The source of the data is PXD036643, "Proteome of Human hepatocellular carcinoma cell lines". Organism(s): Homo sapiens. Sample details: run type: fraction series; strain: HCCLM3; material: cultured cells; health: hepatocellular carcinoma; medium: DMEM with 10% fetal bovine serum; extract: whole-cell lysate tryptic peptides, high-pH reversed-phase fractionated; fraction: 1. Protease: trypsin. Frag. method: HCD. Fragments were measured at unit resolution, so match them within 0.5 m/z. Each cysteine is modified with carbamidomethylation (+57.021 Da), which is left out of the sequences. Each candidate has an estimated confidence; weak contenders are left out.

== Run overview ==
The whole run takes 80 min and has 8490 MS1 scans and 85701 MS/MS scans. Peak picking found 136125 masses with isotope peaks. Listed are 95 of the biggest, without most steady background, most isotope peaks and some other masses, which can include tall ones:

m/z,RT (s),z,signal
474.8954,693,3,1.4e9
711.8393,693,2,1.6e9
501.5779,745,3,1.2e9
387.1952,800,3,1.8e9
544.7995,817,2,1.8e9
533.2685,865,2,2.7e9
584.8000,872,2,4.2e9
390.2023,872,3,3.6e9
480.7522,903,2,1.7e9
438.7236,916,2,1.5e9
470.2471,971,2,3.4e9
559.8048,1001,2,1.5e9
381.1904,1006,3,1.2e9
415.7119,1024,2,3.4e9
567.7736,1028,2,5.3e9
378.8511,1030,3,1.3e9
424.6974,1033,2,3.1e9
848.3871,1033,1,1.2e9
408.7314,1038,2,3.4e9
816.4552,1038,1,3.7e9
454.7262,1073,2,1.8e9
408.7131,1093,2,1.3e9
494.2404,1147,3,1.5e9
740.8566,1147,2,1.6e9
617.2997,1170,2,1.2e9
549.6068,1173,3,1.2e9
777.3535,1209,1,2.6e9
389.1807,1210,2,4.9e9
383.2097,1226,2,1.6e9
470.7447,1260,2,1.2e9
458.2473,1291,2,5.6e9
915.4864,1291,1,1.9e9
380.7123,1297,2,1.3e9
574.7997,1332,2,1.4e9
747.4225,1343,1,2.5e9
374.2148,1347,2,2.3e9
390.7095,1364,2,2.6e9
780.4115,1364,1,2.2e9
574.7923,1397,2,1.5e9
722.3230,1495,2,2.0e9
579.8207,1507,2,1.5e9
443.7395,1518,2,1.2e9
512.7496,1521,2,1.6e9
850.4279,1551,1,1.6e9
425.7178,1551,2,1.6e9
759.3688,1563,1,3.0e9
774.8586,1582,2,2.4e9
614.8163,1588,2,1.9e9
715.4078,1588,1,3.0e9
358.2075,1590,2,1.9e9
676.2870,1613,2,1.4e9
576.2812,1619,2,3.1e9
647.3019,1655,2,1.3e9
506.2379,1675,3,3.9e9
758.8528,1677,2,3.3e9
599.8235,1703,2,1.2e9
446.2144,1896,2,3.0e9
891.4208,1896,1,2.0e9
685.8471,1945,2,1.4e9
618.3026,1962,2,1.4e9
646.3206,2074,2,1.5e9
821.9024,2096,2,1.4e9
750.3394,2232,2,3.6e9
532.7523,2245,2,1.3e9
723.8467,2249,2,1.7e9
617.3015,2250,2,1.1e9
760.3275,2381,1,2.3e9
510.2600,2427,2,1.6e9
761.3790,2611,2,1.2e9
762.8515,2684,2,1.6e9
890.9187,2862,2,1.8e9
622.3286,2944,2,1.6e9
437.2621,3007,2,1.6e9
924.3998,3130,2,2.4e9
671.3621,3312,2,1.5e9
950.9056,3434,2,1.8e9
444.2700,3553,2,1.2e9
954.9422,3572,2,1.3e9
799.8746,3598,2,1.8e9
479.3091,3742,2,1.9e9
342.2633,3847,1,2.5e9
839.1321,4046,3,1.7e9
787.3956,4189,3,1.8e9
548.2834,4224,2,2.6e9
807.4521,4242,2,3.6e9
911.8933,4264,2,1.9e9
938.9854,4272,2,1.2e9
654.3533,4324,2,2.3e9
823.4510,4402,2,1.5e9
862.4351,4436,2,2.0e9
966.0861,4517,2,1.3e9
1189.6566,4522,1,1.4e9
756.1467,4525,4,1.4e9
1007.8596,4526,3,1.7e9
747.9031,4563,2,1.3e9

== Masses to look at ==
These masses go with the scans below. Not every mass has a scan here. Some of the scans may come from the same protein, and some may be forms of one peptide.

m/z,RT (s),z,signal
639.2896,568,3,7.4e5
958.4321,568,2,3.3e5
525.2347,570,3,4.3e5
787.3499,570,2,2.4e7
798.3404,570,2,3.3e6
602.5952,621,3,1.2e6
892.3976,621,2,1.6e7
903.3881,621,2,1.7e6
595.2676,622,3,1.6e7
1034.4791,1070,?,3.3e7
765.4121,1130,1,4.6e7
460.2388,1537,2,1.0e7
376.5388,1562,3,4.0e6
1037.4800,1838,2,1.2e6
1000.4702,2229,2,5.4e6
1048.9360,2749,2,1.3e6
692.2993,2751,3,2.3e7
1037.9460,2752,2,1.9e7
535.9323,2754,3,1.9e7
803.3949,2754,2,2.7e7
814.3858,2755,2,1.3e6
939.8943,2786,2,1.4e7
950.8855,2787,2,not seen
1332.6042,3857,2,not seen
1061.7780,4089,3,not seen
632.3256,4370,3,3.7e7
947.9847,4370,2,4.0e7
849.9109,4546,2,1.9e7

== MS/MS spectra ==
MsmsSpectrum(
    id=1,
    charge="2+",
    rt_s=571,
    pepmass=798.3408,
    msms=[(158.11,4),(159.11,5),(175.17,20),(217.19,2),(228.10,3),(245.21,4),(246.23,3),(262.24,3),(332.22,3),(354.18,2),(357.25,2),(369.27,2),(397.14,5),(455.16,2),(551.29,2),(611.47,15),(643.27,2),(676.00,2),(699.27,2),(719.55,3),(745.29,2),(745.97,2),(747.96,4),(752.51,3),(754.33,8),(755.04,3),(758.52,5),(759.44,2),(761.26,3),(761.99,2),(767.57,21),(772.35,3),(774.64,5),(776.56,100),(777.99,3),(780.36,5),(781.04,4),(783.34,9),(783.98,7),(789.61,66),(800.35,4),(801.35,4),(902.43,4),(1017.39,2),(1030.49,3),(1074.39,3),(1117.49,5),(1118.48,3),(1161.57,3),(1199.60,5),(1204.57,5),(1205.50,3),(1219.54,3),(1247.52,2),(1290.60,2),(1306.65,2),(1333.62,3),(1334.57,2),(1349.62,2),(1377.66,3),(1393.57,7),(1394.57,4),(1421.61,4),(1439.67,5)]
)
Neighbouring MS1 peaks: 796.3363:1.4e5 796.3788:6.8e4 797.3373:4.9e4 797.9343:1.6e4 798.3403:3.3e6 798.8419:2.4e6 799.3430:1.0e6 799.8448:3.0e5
Fragment matches:
m/z 175.17: y1+ +R
m/z 262.24: y2+ +S
m/z 551.29: y5+ +TTS
m/z 1199.60: y12+
m/z 747.96: y15++ +GSE[+21.9819]
m/z 159.11: b2+ +TG
m/z 397.14: b4+ +SE[+21.9819]
m/z 699.27: b7+ +SSQ
m/z 800.35: b8+ +T
m/z 1247.52: b13+
m/z 1334.57: b14+ +S
m/z 1421.61: b15+ +S
m/z 158.11: y1-NH3+
m/z 245.21: y2-NH3+
m/z 332.22: y3-NH3+
m/z 1333.62: y13-NH3+
m/z 228.10: b3-H2O+
m/z 783.34: b8-NH3+
m/z 369.27: a4+
m/z 772.35: a8+
m/z 1219.54: a13+
m/z 1306.65: a14+
m/z 1393.57: a15+
m/z 789.61: p-H2O++
ID: TGSESSQTGTSTTSSR with a sodium ion in place of a proton (+21.982 Da) (unlocalised)
Certainty: good
Not ruled out: none

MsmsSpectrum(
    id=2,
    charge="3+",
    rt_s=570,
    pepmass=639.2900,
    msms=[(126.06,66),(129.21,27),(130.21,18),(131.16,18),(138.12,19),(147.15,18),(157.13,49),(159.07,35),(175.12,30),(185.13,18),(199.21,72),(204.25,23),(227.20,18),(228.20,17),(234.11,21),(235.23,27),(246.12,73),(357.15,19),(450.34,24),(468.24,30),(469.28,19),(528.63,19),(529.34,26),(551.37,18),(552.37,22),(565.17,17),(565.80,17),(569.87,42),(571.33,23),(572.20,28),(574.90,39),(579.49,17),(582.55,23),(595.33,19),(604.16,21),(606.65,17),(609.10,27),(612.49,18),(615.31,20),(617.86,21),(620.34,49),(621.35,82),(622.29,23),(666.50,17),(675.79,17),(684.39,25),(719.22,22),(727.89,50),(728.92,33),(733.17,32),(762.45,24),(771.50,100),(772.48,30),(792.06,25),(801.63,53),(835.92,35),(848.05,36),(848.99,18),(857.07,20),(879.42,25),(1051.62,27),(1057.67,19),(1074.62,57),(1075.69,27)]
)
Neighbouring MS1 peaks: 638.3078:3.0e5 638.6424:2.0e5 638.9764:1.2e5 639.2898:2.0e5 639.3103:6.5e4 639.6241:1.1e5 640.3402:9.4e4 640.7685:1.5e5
Fragment matches:
m/z 175.12: y1+ +R
m/z 569.87: y11++
m/z 620.34: y12++ +T
m/z 684.39: y13++ +Q
m/z 727.89: y14++ +S
m/z 771.50: y15++ +S
m/z 879.42: y17++ +SE
m/z 159.07: b2+ +TG
m/z 157.13: y1-H2O+
m/z 357.15: b4-H2O+
m/z 131.16: a2+
m/z 246.12: y2+ or b3+
m/z 604.16: y5+ or b13-H2O++
m/z 835.92: y16++ or b17++
ID: TGSESSQTGTSTTSSRN[+0.9840]AR
Certainty: good
Not ruled out: none

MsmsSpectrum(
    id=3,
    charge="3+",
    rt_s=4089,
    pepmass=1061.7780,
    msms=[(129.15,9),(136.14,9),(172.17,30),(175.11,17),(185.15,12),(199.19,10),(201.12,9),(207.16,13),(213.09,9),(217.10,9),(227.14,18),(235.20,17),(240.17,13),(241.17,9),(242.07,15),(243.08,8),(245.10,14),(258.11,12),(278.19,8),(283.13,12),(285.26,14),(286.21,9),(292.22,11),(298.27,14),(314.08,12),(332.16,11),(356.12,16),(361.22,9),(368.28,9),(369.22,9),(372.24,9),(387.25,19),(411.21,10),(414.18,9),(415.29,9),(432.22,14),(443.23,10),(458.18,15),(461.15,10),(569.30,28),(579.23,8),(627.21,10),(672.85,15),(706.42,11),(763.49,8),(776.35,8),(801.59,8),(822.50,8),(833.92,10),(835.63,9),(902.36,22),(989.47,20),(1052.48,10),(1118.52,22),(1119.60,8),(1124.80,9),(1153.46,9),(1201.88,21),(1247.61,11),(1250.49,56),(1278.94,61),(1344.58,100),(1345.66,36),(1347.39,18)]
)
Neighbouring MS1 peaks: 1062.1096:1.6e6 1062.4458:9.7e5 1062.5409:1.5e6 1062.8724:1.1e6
Fragment matches:
m/z 175.11: y1+ +R
m/z 361.22: y2+ +W
m/z 432.22: y3+ +A
m/z 569.30: y4+ +H
m/z 902.36: y7+ +GFE
m/z 989.47: y8+ +S
m/z 1118.52: y9+ +E
m/z 1247.61: y10+ +E
m/z 1344.58: y11+ +P
m/z 672.85: y11++
m/z 172.17: b2+ +GN
m/z 414.18: b4+ +IE
m/z 285.26: b3+ or y4++
m/z 1119.60: y9+ isotope
m/z 1345.66: y11+ isotope
ID: GNIETSSEDEDDTADLFPEESGFEHAWR
Certainty: good
Not ruled out: none

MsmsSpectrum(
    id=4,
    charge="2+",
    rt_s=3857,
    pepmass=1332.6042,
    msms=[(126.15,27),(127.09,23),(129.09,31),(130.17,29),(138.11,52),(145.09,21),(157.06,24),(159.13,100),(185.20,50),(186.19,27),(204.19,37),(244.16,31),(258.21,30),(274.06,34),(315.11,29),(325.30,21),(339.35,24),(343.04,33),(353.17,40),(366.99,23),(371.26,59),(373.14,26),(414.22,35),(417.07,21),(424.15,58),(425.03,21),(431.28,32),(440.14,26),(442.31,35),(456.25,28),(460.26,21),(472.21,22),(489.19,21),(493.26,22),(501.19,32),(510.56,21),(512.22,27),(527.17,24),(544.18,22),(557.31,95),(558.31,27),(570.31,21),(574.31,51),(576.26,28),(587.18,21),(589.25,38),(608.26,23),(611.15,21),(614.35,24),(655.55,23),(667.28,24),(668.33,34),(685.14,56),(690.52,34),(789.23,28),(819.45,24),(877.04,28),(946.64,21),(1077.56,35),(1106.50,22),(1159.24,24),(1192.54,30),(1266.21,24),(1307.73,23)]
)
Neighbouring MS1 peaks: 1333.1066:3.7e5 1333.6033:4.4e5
Fragment matches:
m/z 589.25: y5+
m/z 690.52: y6+ +T
m/z 1077.56: y9+ +KCV
m/z 1192.54: y10+ +D
m/z 1307.73: y11+ +D
m/z 185.20: b2+ +PS
m/z 371.26: b3+ +W
m/z 442.31: b4+ +A
m/z 557.31: b5+ +D
m/z 129.09: y1-H2O+
m/z 353.17: b3-H2O+
m/z 667.28: b6-H2O+
m/z 668.33: b6-NH3+
m/z 157.06: a2+
m/z 159.13: immonium W
m/z 558.31: b5+ isotope
ID: PSWADQVEEEGEDDKCVTSELLK
Certainty: firm
Not ruled out: none

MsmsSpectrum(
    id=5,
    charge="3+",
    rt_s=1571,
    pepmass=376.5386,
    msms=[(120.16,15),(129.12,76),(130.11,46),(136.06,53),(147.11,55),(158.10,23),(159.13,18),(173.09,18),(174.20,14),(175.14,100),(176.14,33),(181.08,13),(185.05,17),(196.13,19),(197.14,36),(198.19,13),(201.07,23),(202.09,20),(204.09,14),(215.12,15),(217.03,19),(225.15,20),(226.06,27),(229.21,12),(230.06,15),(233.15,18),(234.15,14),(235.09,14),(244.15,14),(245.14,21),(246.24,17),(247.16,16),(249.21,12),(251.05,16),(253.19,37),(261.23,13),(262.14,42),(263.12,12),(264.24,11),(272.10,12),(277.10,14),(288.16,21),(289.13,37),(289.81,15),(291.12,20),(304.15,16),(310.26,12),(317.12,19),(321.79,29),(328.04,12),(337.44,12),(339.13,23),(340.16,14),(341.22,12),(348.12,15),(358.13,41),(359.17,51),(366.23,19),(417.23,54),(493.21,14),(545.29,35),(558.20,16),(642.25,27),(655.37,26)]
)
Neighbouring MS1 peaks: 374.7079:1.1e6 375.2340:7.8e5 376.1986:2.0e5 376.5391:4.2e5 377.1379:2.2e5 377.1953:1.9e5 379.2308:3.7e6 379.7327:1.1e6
Fragment matches:
m/z 175.14: y1+ +R
m/z 304.15: y2+ +E
m/z 417.23: y3+ +L
m/z 545.29: y4+ +K
m/z 642.25: y5+ +P
m/z 321.79: y5++
m/z 339.13: b3-H2O+
ID: QLDEPKLER
Certainty: good
Not ruled out: none

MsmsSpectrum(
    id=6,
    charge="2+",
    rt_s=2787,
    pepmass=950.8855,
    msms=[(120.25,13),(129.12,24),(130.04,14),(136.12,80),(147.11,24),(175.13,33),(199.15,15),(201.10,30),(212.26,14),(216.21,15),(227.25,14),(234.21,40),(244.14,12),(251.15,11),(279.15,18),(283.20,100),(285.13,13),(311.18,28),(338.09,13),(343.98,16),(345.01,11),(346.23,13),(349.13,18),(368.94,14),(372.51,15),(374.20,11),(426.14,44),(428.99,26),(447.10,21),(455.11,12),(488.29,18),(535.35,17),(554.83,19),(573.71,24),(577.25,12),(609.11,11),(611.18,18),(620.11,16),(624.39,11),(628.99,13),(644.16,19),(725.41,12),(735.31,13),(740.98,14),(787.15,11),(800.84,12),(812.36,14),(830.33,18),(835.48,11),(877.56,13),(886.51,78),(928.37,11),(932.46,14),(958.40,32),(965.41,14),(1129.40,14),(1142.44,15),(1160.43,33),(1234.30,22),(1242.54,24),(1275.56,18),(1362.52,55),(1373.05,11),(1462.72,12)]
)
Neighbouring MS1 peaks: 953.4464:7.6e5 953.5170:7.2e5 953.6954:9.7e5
Fragment matches:
m/z 147.11: y1+ +K
m/z 234.21: y2+ +S
m/z 349.13: y3+ +D
m/z 644.16: y6+ +SGE[+21.9819]
m/z 958.40: y9+ +SNL
m/z 1160.43: y11+ +SD
m/z 1275.56: y12+ +D
m/z 1362.52: y13+ +S
m/z 877.56: y16++ +YDL
m/z 311.18: b2+ +FY
m/z 426.14: b3+ +D
m/z 129.12: y1-H2O+
m/z 216.21: y2-H2O+
m/z 1142.44: y11-H2O+
m/z 283.20: a2+
m/z 136.12: immonium Y
ID: FYDLSDSDSNLSGEDSK, carrying a sodium ion in place of a proton (+21.982 Da) at an undetermined site
Certainty: good
Not ruled out: none

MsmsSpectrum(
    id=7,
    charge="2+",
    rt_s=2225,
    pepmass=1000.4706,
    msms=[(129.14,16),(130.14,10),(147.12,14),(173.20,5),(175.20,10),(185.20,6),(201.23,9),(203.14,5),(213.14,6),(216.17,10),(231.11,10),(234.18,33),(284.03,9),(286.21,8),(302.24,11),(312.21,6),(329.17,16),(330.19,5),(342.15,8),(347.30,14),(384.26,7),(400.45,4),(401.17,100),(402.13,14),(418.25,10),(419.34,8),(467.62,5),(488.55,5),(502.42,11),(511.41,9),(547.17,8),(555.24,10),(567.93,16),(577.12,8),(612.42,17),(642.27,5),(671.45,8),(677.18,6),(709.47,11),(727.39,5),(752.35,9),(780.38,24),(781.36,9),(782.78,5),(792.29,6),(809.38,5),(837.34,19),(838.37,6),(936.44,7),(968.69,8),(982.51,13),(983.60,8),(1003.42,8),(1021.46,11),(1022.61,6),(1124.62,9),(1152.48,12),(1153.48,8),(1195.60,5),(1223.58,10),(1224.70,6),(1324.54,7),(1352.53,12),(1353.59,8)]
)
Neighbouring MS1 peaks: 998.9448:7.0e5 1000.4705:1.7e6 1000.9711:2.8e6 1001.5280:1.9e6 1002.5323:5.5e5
Fragment matches:
m/z 147.12: y1+ +K
m/z 234.18: y2+ +S
m/z 347.30: y3+ +L
m/z 418.25: y4+ +A
m/z 547.17: y5+ +E
m/z 286.21: b2+ +RE
m/z 401.17: b3+ +D
m/z 555.24: b5+ +PG
m/z 709.47: b7+ +PG
m/z 780.38: b8+ +A
m/z 837.34: b9+ +G
m/z 1021.46: b11+ +PS
m/z 511.41: b11++
m/z 1152.48: b12+ +M
m/z 1223.58: b13+ +A
m/z 612.42: b13++
m/z 1352.53: b14+ +E
m/z 727.39: b15++ +T
m/z 216.17: y2-H2O+
m/z 329.17: y3-H2O+
m/z 384.26: b3-NH3+
m/z 1003.42: b11-H2O+
m/z 752.35: a8+
m/z 809.38: a9+
m/z 1195.60: a13+
m/z 1324.54: a14+
m/z 129.14: a1+ or y1-H2O+
m/z 402.13: b3+ isotope
m/z 781.36: b8+ isotope
m/z 838.37: b9+ isotope
m/z 1022.61: b11+ isotope
m/z 1153.48: b12+ isotope
m/z 1224.70: b13+ isotope
m/z 1353.59: b14+ isotope
ID: REDPGPGAGPSMAETEALSK
Certainty: firm
Not ruled out: none

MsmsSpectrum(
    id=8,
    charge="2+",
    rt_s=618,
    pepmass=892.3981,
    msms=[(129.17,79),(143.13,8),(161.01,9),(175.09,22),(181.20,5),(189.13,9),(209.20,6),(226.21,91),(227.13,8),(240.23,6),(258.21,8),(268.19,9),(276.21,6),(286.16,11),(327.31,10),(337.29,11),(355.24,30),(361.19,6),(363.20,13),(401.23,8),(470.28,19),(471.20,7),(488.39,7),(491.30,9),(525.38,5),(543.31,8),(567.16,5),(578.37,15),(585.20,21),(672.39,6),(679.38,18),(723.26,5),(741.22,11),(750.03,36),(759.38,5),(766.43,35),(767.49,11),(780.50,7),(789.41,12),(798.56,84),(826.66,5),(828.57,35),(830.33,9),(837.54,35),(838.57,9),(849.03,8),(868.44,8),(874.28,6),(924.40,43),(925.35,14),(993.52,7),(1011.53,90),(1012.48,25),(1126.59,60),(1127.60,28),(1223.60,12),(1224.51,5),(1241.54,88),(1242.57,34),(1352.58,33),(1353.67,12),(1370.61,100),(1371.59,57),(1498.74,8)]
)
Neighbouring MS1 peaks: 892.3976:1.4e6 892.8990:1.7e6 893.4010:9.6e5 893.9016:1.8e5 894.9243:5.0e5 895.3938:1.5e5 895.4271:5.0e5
Fragment matches:
m/z 175.09: y1+ +R
m/z 276.21: y2+ +T
m/z 363.20: y3+ +S
m/z 491.30: y4+ +Q
m/z 578.37: y5+ +S
m/z 679.38: y6+ +T
m/z 766.43: y7+ +S
m/z 837.54: y8+ +A
m/z 924.40: y9+ +S
m/z 1011.53: y10+ +S
m/z 1126.59: y11+ +D
m/z 1241.54: y12+ +D
m/z 1370.61: y13+ +E
m/z 1498.74: y14+ +K
m/z 750.03: y14++
m/z 798.56: y15++ +P
m/z 849.03: y16++ +T
m/z 189.13: b2+ +ST
m/z 286.16: b3+ +P
m/z 543.31: b5+ +KE
m/z 993.52: y10-H2O+
m/z 1223.60: y12-H2O+
m/z 789.41: y15-H2O++
m/z 268.19: b3-H2O+
m/z 525.38: b5-H2O+
m/z 161.01: a2+
m/z 767.49: y7+ isotope
m/z 838.57: y8+ isotope
m/z 925.35: y9+ isotope
m/z 1012.48: y10+ isotope
m/z 1127.60: y11+ isotope
m/z 1242.57: y12+ isotope
m/z 1371.59: y13+ isotope
ID: STPKEDDSSASTSQSTR
Certainty: firm
Not ruled out: none

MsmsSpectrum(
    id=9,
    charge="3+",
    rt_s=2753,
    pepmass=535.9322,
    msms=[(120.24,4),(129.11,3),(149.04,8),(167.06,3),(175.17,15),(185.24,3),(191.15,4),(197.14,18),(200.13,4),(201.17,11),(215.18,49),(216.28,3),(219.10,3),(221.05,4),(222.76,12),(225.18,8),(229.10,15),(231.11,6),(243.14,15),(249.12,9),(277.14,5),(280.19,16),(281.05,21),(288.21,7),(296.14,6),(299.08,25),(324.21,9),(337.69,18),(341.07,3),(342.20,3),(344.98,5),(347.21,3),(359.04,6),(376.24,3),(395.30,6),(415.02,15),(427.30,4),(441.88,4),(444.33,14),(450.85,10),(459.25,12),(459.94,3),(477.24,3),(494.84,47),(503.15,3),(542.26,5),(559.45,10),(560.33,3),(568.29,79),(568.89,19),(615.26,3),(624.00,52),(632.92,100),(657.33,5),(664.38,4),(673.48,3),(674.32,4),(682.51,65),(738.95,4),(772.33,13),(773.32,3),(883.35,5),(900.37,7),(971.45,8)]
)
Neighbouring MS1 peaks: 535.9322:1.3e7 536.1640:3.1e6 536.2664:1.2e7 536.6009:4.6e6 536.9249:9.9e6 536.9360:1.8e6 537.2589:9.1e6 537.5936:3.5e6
Fragment matches:
m/z 175.17: y1+ +R
m/z 288.21: y2+ +L
m/z 444.33: y3+ +R
m/z 222.76: y3++
m/z 559.45: y4+ +D
m/z 280.19: y4++
m/z 674.32: y5+ +D
m/z 337.69: y5++
m/z 395.30: y6++ +D
m/z 459.25: y7++ +Q
m/z 494.84: y8++ +A
m/z 568.29: y9++ +F
m/z 632.92: y10++ +E
m/z 682.51: y11++ +V
m/z 738.95: y12++ +L
m/z 243.14: b2+ +EL
m/z 427.30: y3-NH3+
m/z 657.33: y5-NH3+
m/z 772.33: y6-NH3+
m/z 624.00: y10-H2O++
m/z 225.18: b2-H2O+
m/z 324.21: b3-H2O+
m/z 215.18: a2+
m/z 120.24: immonium F
m/z 560.33: y4+ isotope
m/z 773.32: y6-NH3+ isotope
ID: ELVEFAQDDDRLR
Certainty: firm
Not ruled out: none

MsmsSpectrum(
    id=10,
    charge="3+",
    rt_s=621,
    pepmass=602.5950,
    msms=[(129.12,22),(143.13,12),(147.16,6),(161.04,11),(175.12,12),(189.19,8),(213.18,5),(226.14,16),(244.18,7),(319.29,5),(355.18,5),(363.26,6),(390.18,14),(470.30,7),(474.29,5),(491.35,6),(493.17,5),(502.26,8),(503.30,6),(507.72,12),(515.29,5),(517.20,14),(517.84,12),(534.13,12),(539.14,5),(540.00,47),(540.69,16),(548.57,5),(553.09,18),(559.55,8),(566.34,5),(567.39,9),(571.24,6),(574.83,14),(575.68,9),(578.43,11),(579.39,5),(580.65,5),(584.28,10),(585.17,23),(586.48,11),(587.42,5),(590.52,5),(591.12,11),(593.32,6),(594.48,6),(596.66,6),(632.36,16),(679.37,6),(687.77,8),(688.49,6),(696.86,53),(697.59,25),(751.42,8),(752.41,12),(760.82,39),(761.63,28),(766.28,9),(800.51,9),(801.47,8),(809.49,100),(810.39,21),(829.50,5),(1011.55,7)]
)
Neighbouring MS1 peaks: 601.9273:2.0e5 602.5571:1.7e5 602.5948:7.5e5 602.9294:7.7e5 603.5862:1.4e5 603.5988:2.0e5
Compared with scan 8, the neutral mass is about 21.98 Da heavier. The peaks in common include that scan's b2+, y1+, y3+, y4+, y5+, y6+, y7+ and y10+. Moved by the same mass, divided by the ion's charge: that scan's y14++ to 760.82, y15++ to 809.49.
Fragment matches:
m/z 175.12: y1+ +R
m/z 363.26: y3+ +ST
m/z 491.35: y4+ +Q
m/z 578.43: y5+ +S
m/z 679.37: y6+ +T
m/z 766.28: y7+ +S
m/z 1011.55: y10+ +SSA
m/z 574.83: y11++ +D[+21.9819]
m/z 632.36: y12++ +D
m/z 696.86: y13++ +E
m/z 760.82: y14++ +K
m/z 507.72: y14+++
m/z 809.49: y15++ +P
m/z 540.00: y15+++
m/z 189.19: b2+ +ST
m/z 474.29: y4-NH3+
m/z 800.51: y15-H2O++
m/z 161.04: a2+
m/z 579.39: y5+ isotope
ID: STPKEDDSSASTSQSTR with a sodium ion in place of a proton (+21.982 Da) (unlocalised)
Certainty: good
Not ruled out: none

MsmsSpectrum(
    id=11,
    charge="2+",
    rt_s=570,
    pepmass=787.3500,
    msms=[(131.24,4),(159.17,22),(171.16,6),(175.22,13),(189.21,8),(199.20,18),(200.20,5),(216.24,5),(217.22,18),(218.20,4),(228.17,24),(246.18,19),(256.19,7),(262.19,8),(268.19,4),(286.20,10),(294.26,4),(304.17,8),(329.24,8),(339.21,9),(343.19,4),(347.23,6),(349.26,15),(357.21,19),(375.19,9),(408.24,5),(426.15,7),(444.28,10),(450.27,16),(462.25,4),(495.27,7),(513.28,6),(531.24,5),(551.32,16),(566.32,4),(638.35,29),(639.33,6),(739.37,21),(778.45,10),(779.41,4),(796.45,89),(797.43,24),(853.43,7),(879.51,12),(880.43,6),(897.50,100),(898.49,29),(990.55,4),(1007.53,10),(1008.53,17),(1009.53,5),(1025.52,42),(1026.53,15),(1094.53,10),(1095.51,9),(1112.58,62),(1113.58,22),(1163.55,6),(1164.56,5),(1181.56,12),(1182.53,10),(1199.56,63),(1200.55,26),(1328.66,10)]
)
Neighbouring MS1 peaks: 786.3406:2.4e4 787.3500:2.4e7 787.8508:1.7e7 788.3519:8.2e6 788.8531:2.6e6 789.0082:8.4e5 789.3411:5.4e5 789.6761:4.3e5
Against scan 1, the neutral mass is about 21.98 Da lighter. The peaks in common include that scan's b2+, y1+, y2+, y5+ and y12+. Shifted by that mass: scan 1's b4+ to 375.19.
Fragment matches:
m/z 175.22: y1+ +R
m/z 262.19: y2+ +S
m/z 349.26: y3+ +S
m/z 450.27: y4+ +T
m/z 551.32: y5+ +T
m/z 638.35: y6+ +S
m/z 739.37: y7+ +T
m/z 796.45: y8+ +G
m/z 897.50: y9+ +T
m/z 1025.52: y10+ +Q
m/z 513.28: y10++
m/z 1112.58: y11+ +S
m/z 1199.56: y12+ +S
m/z 1328.66: y13+ +E
m/z 159.17: b2+ +TG
m/z 246.18: b3+ +S
m/z 375.19: b4+ +E
m/z 462.25: b5+ +S
m/z 879.51: y9-H2O+
m/z 1007.53: y10-H2O+
m/z 1008.53: y10-NH3+
m/z 1094.53: y11-H2O+
m/z 1181.56: y12-H2O+
m/z 228.17: b3-H2O+
m/z 357.21: b4-H2O+
m/z 444.28: b5-H2O+
m/z 531.24: b6-H2O+
m/z 131.24: a2+
m/z 347.23: a4+
m/z 639.33: y6+ isotope
m/z 797.43: y8+ isotope
m/z 898.49: y9+ isotope
m/z 1009.53: y10-NH3+ isotope
m/z 1026.53: y10+ isotope
m/z 1113.58: y11+ isotope
m/z 1200.55: y12+ isotope
ID: TGSESSQTGTSTTSSR
Certainty: firm
Not ruled out: none

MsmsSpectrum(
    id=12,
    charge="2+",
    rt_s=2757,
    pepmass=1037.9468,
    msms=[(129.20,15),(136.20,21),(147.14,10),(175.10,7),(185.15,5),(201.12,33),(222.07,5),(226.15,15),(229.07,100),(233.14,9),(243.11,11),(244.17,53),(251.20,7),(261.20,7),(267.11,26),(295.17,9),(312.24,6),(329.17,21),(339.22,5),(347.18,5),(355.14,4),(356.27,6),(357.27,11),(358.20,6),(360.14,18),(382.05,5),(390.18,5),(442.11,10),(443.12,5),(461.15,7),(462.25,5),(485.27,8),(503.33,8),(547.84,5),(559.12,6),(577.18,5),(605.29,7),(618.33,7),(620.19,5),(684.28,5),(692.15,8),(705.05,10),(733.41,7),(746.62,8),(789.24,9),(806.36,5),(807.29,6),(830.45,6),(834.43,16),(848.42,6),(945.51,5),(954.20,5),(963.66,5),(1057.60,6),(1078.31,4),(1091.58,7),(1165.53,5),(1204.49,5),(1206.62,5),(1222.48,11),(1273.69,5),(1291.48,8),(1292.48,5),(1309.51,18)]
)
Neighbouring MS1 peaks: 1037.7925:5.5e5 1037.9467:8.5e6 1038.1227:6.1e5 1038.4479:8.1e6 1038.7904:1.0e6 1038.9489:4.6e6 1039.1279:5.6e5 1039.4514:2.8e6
Fragment matches:
m/z 147.14: y1+ +K
m/z 244.17: y2+ +P
m/z 357.27: y3+ +L
m/z 485.27: y4+ +K
m/z 746.62: y6+ +FN
m/z 1091.58: y9+ +DDD
m/z 1206.62: y10+ +D
m/z 705.05: y12++ +SD
m/z 733.41: y13++ +G
m/z 229.07: b2+ +VE
m/z 360.14: b3+ +M
m/z 129.20: y1-H2O+
m/z 226.15: y2-H2O+
m/z 339.22: y3-H2O+
m/z 201.12: a2+
m/z 136.20: immonium Y
ID: VEMYSGSDDDDDFNKLPK
Certainty: firm
Not ruled out: none

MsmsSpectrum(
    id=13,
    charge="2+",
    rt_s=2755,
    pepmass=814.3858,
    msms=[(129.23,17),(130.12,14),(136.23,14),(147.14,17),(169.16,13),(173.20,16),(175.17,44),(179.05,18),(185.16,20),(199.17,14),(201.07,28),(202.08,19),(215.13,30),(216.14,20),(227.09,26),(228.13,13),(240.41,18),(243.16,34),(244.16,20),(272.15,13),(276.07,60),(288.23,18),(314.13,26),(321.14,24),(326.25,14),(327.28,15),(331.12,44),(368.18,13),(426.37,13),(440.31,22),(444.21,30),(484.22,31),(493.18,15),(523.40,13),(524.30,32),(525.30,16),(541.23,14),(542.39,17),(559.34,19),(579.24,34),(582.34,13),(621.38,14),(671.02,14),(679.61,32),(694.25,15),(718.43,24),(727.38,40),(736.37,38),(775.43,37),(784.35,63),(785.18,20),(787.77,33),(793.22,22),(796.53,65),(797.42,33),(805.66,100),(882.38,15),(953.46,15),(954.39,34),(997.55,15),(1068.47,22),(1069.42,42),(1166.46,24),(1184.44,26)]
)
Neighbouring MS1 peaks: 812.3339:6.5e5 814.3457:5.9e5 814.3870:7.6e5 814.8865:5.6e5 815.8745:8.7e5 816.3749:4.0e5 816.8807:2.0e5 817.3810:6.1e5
Compared with scan 9, the neutral mass is about 21.98 Da heavier. The peaks in common include that scan's b2+, y1+, y2+, y3+ and y4+.
Fragment matches:
m/z 175.17: y1+ +R
m/z 288.23: y2+ +L
m/z 444.21: y3+ +R
m/z 559.34: y4+ +D
m/z 243.16: b2+ +EL
m/z 493.18: b4+ +VE[+21.9819]
m/z 954.39: b8+
m/z 1069.42: b9+ +D
m/z 1184.44: b10+ +D
m/z 727.38: b12++ +RL
m/z 426.37: y3-H2O+
m/z 1166.46: b10-H2O+
m/z 215.13: a2+
m/z 314.13: a3+
m/z 805.66: p-H2O++
ID: ELVEFAQDDDRLR with a sodium ion in place of a proton (+21.982 Da); the site is not settled
Certainty: good
Not ruled out: none

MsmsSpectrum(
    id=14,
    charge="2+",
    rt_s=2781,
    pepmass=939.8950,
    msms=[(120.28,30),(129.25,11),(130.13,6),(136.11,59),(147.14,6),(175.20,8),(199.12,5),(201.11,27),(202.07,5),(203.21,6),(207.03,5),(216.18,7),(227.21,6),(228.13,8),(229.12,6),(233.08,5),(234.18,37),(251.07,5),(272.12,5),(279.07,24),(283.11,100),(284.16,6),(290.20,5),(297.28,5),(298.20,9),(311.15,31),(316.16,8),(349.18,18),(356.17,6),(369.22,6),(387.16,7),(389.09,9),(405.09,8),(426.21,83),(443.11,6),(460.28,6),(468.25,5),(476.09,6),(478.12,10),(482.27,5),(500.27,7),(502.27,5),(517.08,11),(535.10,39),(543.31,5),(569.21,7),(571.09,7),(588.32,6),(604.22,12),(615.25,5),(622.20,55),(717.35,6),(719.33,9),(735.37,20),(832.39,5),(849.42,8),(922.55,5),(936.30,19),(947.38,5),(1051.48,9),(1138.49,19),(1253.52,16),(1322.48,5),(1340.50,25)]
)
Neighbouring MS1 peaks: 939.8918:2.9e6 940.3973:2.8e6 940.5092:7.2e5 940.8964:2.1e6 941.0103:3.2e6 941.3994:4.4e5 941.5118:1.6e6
Relative to scan 6, the neutral mass is about 21.98 Da lighter. Recurring here: that scan's b2+, b3+, y1+, y2+ and y3+. Shifted by that mass: that scan's y6+ to 622.20, y9+ to 936.30, y11+ to 1138.49, y12+ to 1253.52, y13+ to 1340.50.
Fragment matches:
m/z 147.14: y1+ +K
m/z 234.18: y2+ +S
m/z 349.18: y3+ +D
m/z 478.12: y4+ +E
m/z 535.10: y5+ +G
m/z 622.20: y6+ +S
m/z 735.37: y7+ +L
m/z 849.42: y8+ +N
m/z 936.30: y9+ +S
m/z 1051.48: y10+ +D
m/z 1138.49: y11+ +S
m/z 1253.52: y12+ +D
m/z 1340.50: y13+ +S
m/z 311.15: b2+ +FY
m/z 426.21: b3+ +D
m/z 129.25: y1-H2O+
m/z 216.18: y2-H2O+
m/z 604.22: y6-H2O+
m/z 717.35: y7-H2O+
m/z 832.39: y8-NH3+
m/z 1322.48: y13-H2O+
m/z 283.11: a2+
m/z 136.11: immonium Y
ID: FYDLSDSDSNLSGEDSK
Certainty: firm
Not ruled out: none

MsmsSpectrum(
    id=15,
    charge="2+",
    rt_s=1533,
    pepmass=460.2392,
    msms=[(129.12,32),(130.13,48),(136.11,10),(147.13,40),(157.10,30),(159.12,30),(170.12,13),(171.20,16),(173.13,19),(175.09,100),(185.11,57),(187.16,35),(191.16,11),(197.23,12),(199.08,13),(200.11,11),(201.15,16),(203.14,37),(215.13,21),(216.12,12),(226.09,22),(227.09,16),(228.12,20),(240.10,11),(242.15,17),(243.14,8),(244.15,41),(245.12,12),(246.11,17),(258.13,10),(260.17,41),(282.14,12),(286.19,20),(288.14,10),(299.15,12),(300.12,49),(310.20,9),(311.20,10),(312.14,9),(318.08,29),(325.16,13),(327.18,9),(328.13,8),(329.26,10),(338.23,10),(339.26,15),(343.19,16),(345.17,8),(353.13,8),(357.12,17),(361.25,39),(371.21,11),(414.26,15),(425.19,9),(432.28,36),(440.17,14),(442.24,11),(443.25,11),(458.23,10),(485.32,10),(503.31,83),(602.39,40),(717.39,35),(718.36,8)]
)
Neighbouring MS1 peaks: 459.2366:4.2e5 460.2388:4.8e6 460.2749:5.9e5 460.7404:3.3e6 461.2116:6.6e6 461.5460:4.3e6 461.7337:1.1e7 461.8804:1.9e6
Fragment matches:
m/z 147.13: y1+ +K
m/z 260.17: y2+ +L
m/z 361.25: y3+ +T
m/z 432.28: y4+ +A
m/z 503.31: y5+ +A
m/z 602.39: y6+ +V
m/z 717.39: y7+ +D
m/z 203.14: b2+ +DS
m/z 318.08: b3+ +D
m/z 129.12: y1-H2O+
m/z 242.15: y2-H2O+
m/z 343.19: y3-H2O+
m/z 414.26: y4-H2O+
m/z 485.32: y5-H2O+
m/z 185.11: b2-H2O+
m/z 300.12: b3-H2O+
m/z 175.09: a2+
m/z 718.36: y7+ isotope
ID: DSDVAATLK
Certainty: firm
Not ruled out: none

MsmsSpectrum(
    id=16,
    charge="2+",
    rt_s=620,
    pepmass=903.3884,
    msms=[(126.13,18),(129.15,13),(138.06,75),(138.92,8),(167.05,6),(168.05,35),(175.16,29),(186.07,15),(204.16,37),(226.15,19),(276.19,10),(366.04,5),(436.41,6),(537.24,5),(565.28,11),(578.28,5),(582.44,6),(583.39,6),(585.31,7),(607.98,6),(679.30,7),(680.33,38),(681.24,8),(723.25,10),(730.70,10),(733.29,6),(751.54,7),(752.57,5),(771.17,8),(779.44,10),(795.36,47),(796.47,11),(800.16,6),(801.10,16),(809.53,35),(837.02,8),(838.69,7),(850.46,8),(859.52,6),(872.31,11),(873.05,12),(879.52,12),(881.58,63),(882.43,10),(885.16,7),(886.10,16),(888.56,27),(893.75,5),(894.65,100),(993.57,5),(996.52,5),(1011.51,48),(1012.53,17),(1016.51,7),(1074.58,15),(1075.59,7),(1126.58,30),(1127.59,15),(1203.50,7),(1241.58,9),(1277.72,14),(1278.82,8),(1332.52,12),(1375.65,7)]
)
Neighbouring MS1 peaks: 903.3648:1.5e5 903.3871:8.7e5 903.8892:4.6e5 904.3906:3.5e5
Same neutral mass as scan 10, in a different charge state and at about the same time. A modification may sit on another residue here, which would move the fragments between the two sites. Shared peaks include scan 10's y1+, y5+, y6+, y10+ and y15++.
Fragment matches:
m/z 175.16: y1+ +R
m/z 276.19: y2+ +T
m/z 578.28: y5+ +SQS
m/z 679.30: y6+ +T
m/z 1011.51: y10+
m/z 1126.58: y11+ +D
m/z 1241.58: y12+ +D
m/z 809.53: y15++ +PKE[+21.9819]
m/z 565.28: b5+
m/z 680.33: b6+ +D
m/z 795.36: b7+ +D
m/z 882.43: b8+ +S
m/z 993.57: y10-H2O+
m/z 1375.65: y13-NH3+
m/z 537.24: a5+
m/z 894.65: p-H2O++
m/z 681.24: b6+ isotope
m/z 796.47: b7+ isotope
m/z 1012.53: y10+ isotope
m/z 1127.59: y11+ isotope
ID: STPKEDDSSASTSQSTR + a sodium ion in place of a proton (+21.982 Da) (site open)
Certainty: good
Not ruled out: none

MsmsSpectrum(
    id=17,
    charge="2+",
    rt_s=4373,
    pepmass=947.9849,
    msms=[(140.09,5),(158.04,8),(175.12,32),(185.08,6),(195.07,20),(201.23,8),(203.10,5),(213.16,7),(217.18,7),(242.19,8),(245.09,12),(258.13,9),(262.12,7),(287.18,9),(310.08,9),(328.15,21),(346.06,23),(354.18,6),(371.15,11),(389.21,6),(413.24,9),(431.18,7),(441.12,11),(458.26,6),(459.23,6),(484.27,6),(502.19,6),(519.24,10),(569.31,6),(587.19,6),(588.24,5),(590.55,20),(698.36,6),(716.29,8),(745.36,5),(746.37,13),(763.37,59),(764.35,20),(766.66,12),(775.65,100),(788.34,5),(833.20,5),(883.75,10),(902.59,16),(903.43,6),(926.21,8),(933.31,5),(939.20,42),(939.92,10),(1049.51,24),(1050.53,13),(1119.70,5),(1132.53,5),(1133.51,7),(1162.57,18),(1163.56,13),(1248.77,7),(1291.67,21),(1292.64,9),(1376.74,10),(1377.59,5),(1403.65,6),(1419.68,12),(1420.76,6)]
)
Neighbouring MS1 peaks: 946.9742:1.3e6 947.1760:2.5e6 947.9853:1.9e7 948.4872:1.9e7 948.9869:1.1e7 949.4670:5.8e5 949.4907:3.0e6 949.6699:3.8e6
Fragment matches:
m/z 175.12: y1+ +R
m/z 262.12: y2+ +S
m/z 519.24: y5+ +GSI
m/z 763.37: y7+ +PF
m/z 590.55: y10++ +LFR
m/z 775.65: y13++ +LQE
m/z 883.75: y15++ +TD
m/z 346.06: b3+ +ETD
m/z 587.19: b5+ +LQ
m/z 716.29: b6+ +E
m/z 1132.53: b9+ +LFR
m/z 1376.74: b11+ +PF
m/z 158.04: y1-NH3+
m/z 245.09: y2-NH3+
m/z 502.19: y5-NH3+
m/z 745.36: y7-H2O+
m/z 746.37: y7-NH3+
m/z 1049.51: y9-NH3+
m/z 1162.57: y10-NH3+
m/z 1291.67: y11-NH3+
m/z 1419.68: y12-NH3+
m/z 213.16: b2-H2O+
m/z 328.15: b3-H2O+
m/z 441.12: b4-H2O+
m/z 569.31: b5-H2O+
m/z 698.36: b6-H2O+
m/z 203.10: a2+
m/z 431.18: a4+
m/z 939.20: p-H2O++
m/z 939.92: p-NH3++
m/z 764.35: y7+ isotope
m/z 1050.53: y9-NH3+ isotope
m/z 1163.56: y10-NH3+ isotope
m/z 1292.64: y11-NH3+ isotope
m/z 1377.59: b11+ isotope
m/z 1420.76: y12-NH3+ isotope
ID: ETDLQELFRPFGSISR
Certainty: firm
Not ruled out: none

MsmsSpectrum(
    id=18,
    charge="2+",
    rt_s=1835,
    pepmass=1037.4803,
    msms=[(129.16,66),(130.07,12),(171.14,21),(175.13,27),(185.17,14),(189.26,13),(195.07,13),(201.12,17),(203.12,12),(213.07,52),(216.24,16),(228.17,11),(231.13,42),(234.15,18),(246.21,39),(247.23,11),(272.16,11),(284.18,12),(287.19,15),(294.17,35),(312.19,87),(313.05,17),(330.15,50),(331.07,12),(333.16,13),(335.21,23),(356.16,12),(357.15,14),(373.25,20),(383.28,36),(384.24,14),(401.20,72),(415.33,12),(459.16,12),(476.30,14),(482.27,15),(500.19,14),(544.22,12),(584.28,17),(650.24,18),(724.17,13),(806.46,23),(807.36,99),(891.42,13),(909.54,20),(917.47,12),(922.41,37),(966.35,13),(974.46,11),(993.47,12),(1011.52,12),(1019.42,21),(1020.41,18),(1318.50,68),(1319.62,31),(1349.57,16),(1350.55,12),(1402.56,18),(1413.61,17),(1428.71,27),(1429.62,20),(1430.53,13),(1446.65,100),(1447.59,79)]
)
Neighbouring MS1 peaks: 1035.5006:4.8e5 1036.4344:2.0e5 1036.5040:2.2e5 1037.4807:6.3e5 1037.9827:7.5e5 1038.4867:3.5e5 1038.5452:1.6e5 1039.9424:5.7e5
Fragment matches:
m/z 234.15: y2+ +SK
m/z 335.21: y3+ +T
m/z 891.42: y7+
m/z 1349.57: y11+
m/z 1446.65: y12+ +P
m/z 922.41: y16++
m/z 231.13: b2+ +ET
m/z 330.15: b3+ +V
m/z 401.20: b4+ +A
m/z 500.19: b5+ +V
m/z 129.16: y1-H2O+
m/z 216.24: y2-H2O+
m/z 213.07: b2-H2O+
m/z 312.19: b3-H2O+
m/z 383.28: b4-H2O+
m/z 203.12: a2+
m/z 373.25: a4+
m/z 482.27: y4+ or b5-H2O+
m/z 1350.55: y11+ isotope
m/z 1447.59: y12+ isotope
ID: ETVAVKPTENNEEEFTSK with a sodium ion in place of a proton (+21.982 Da) (unlocalised)
Certainty: good
Not ruled out: none

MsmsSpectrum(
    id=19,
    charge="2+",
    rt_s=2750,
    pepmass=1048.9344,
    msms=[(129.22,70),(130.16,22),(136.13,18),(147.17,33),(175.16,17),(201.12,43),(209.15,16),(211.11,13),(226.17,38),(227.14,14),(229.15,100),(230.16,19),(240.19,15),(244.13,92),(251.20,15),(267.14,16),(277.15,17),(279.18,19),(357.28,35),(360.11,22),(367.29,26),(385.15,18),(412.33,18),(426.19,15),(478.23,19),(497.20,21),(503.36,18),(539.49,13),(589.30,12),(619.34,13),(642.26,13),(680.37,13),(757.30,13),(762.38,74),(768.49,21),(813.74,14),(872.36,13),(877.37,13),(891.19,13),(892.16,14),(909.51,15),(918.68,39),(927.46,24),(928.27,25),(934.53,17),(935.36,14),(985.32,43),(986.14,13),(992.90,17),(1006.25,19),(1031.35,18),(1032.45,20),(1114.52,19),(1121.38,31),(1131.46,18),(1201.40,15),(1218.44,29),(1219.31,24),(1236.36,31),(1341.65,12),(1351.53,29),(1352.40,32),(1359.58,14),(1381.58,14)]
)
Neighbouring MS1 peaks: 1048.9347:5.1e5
Compared with scan 12, this peptide measures about 21.98 Da heavier. Shared peaks include scan 12's b2+, b3+, y1+, y2+ and y3+.
Fragment matches:
m/z 147.17: y1+ +K
m/z 244.13: y2+ +P
m/z 357.28: y3+ +L
m/z 229.15: b2+ +VE
m/z 360.11: b3+ +M
m/z 891.19: b8+
m/z 1006.25: b9+ +D
m/z 1121.38: b10+ +D
m/z 1236.36: b11+ +D
m/z 1351.53: b12+ +D
m/z 927.46: b16++
m/z 129.22: y1-H2O+
m/z 226.17: y2-H2O+
m/z 211.11: b2-H2O+
m/z 1218.44: b11-H2O+
m/z 201.12: a2+
m/z 136.13: immonium Y
m/z 1219.31: b11-H2O+ isotope
ID: VEMYSGSDDDDDFNKLPK and a sodium ion in place of a proton (+21.982 Da), position not fixed by the fragments
Certainty: good
Not ruled out: none

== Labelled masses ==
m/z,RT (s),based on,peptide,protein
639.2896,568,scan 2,TGSESSQTGTSTTSSRN[+0.9840]AR,EIF4B
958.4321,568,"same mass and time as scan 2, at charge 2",TGSESSQTGTSTTSSRN[+0.9840]AR,EIF4B
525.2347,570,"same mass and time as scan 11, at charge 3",TGSESSQTGTSTTSSR,EIF4B
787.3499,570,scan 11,TGSESSQTGTSTTSSR,EIF4B
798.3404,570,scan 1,"TGSESSQTGTSTTSSR, carrying a sodium ion in place of a proton (+21.982 Da) at an undetermined site",EIF4B
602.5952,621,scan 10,STPKEDDSSASTSQSTR + a sodium ion in place of a proton (+21.982 Da) (site open),EIF4B
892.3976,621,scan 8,STPKEDDSSASTSQSTR,EIF4B
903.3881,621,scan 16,"STPKEDDSSASTSQSTR, carrying a sodium ion in place of a proton (+21.982 Da) at an undetermined site",EIF4B
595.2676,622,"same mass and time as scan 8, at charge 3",STPKEDDSSASTSQSTR,EIF4B
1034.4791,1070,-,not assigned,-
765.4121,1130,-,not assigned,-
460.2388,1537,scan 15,DSDVAATLK,EIF5B
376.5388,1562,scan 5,QLDEPKLER,EIF4B
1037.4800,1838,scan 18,"ETVAVKPTENNEEEFTSK, carrying a sodium ion in place of a proton (+21.982 Da) at an undetermined site",EIF5B
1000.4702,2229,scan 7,REDPGPGAGPSMAETEALSK,HTATIP2
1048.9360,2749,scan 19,"VEMYSGSDDDDDFNKLPK plus a sodium ion in place of a proton (+21.982 Da), site not determined",EIF5B
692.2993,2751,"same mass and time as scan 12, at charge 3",VEMYSGSDDDDDFNKLPK,EIF5B
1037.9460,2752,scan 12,VEMYSGSDDDDDFNKLPK,EIF5B
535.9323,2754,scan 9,ELVEFAQDDDRLR,CLINT1
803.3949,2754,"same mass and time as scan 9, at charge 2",ELVEFAQDDDRLR,CLINT1
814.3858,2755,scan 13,ELVEFAQDDDRLR with a sodium ion in place of a proton (+21.982 Da); the site is not settled,CLINT1
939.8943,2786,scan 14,FYDLSDSDSNLSGEDSK,ESF1
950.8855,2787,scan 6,"FYDLSDSDSNLSGEDSK and a sodium ion in place of a proton (+21.982 Da), position not fixed by the fragments",ESF1
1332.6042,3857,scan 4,PSWADQVEEEGEDDKCVTSELLK,EIF3G
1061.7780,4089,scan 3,GNIETSSEDEDDTADLFPEESGFEHAWR,ESF1
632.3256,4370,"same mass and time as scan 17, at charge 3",ETDLQELFRPFGSISR,EIF3G
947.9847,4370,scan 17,ETDLQELFRPFGSISR,EIF3G
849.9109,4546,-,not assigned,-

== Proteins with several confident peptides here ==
- Scans 1, 2, 5, 8, 10, 11 and 16: 4 peptides of Eukaryotic translation initiation factor 4B (EIF4B, P23588). These scans cover residues 340-356, 390-398 and 420-438 of its 611 residues.
- Scans 3, 6 and 14: 2 peptides of ESF1 homolog (ESF1, Q9H501). These scans cover residues 71-87 and 307-334 of its 851 residues.
- Scans 4 and 17: 2 peptides of Eukaryotic translation initiation factor 3 subunit G (EIF3G, O75821). These scans cover residues 10-32 and 252-267 of its 320 residues.
- Scans 12, 15, 18 and 19: 3 peptides of Eukaryotic translation initiation factor 5B (EIF5B, O60841). These scans cover residues 77-94, 131-148 and 769-777 of its 1220 residues.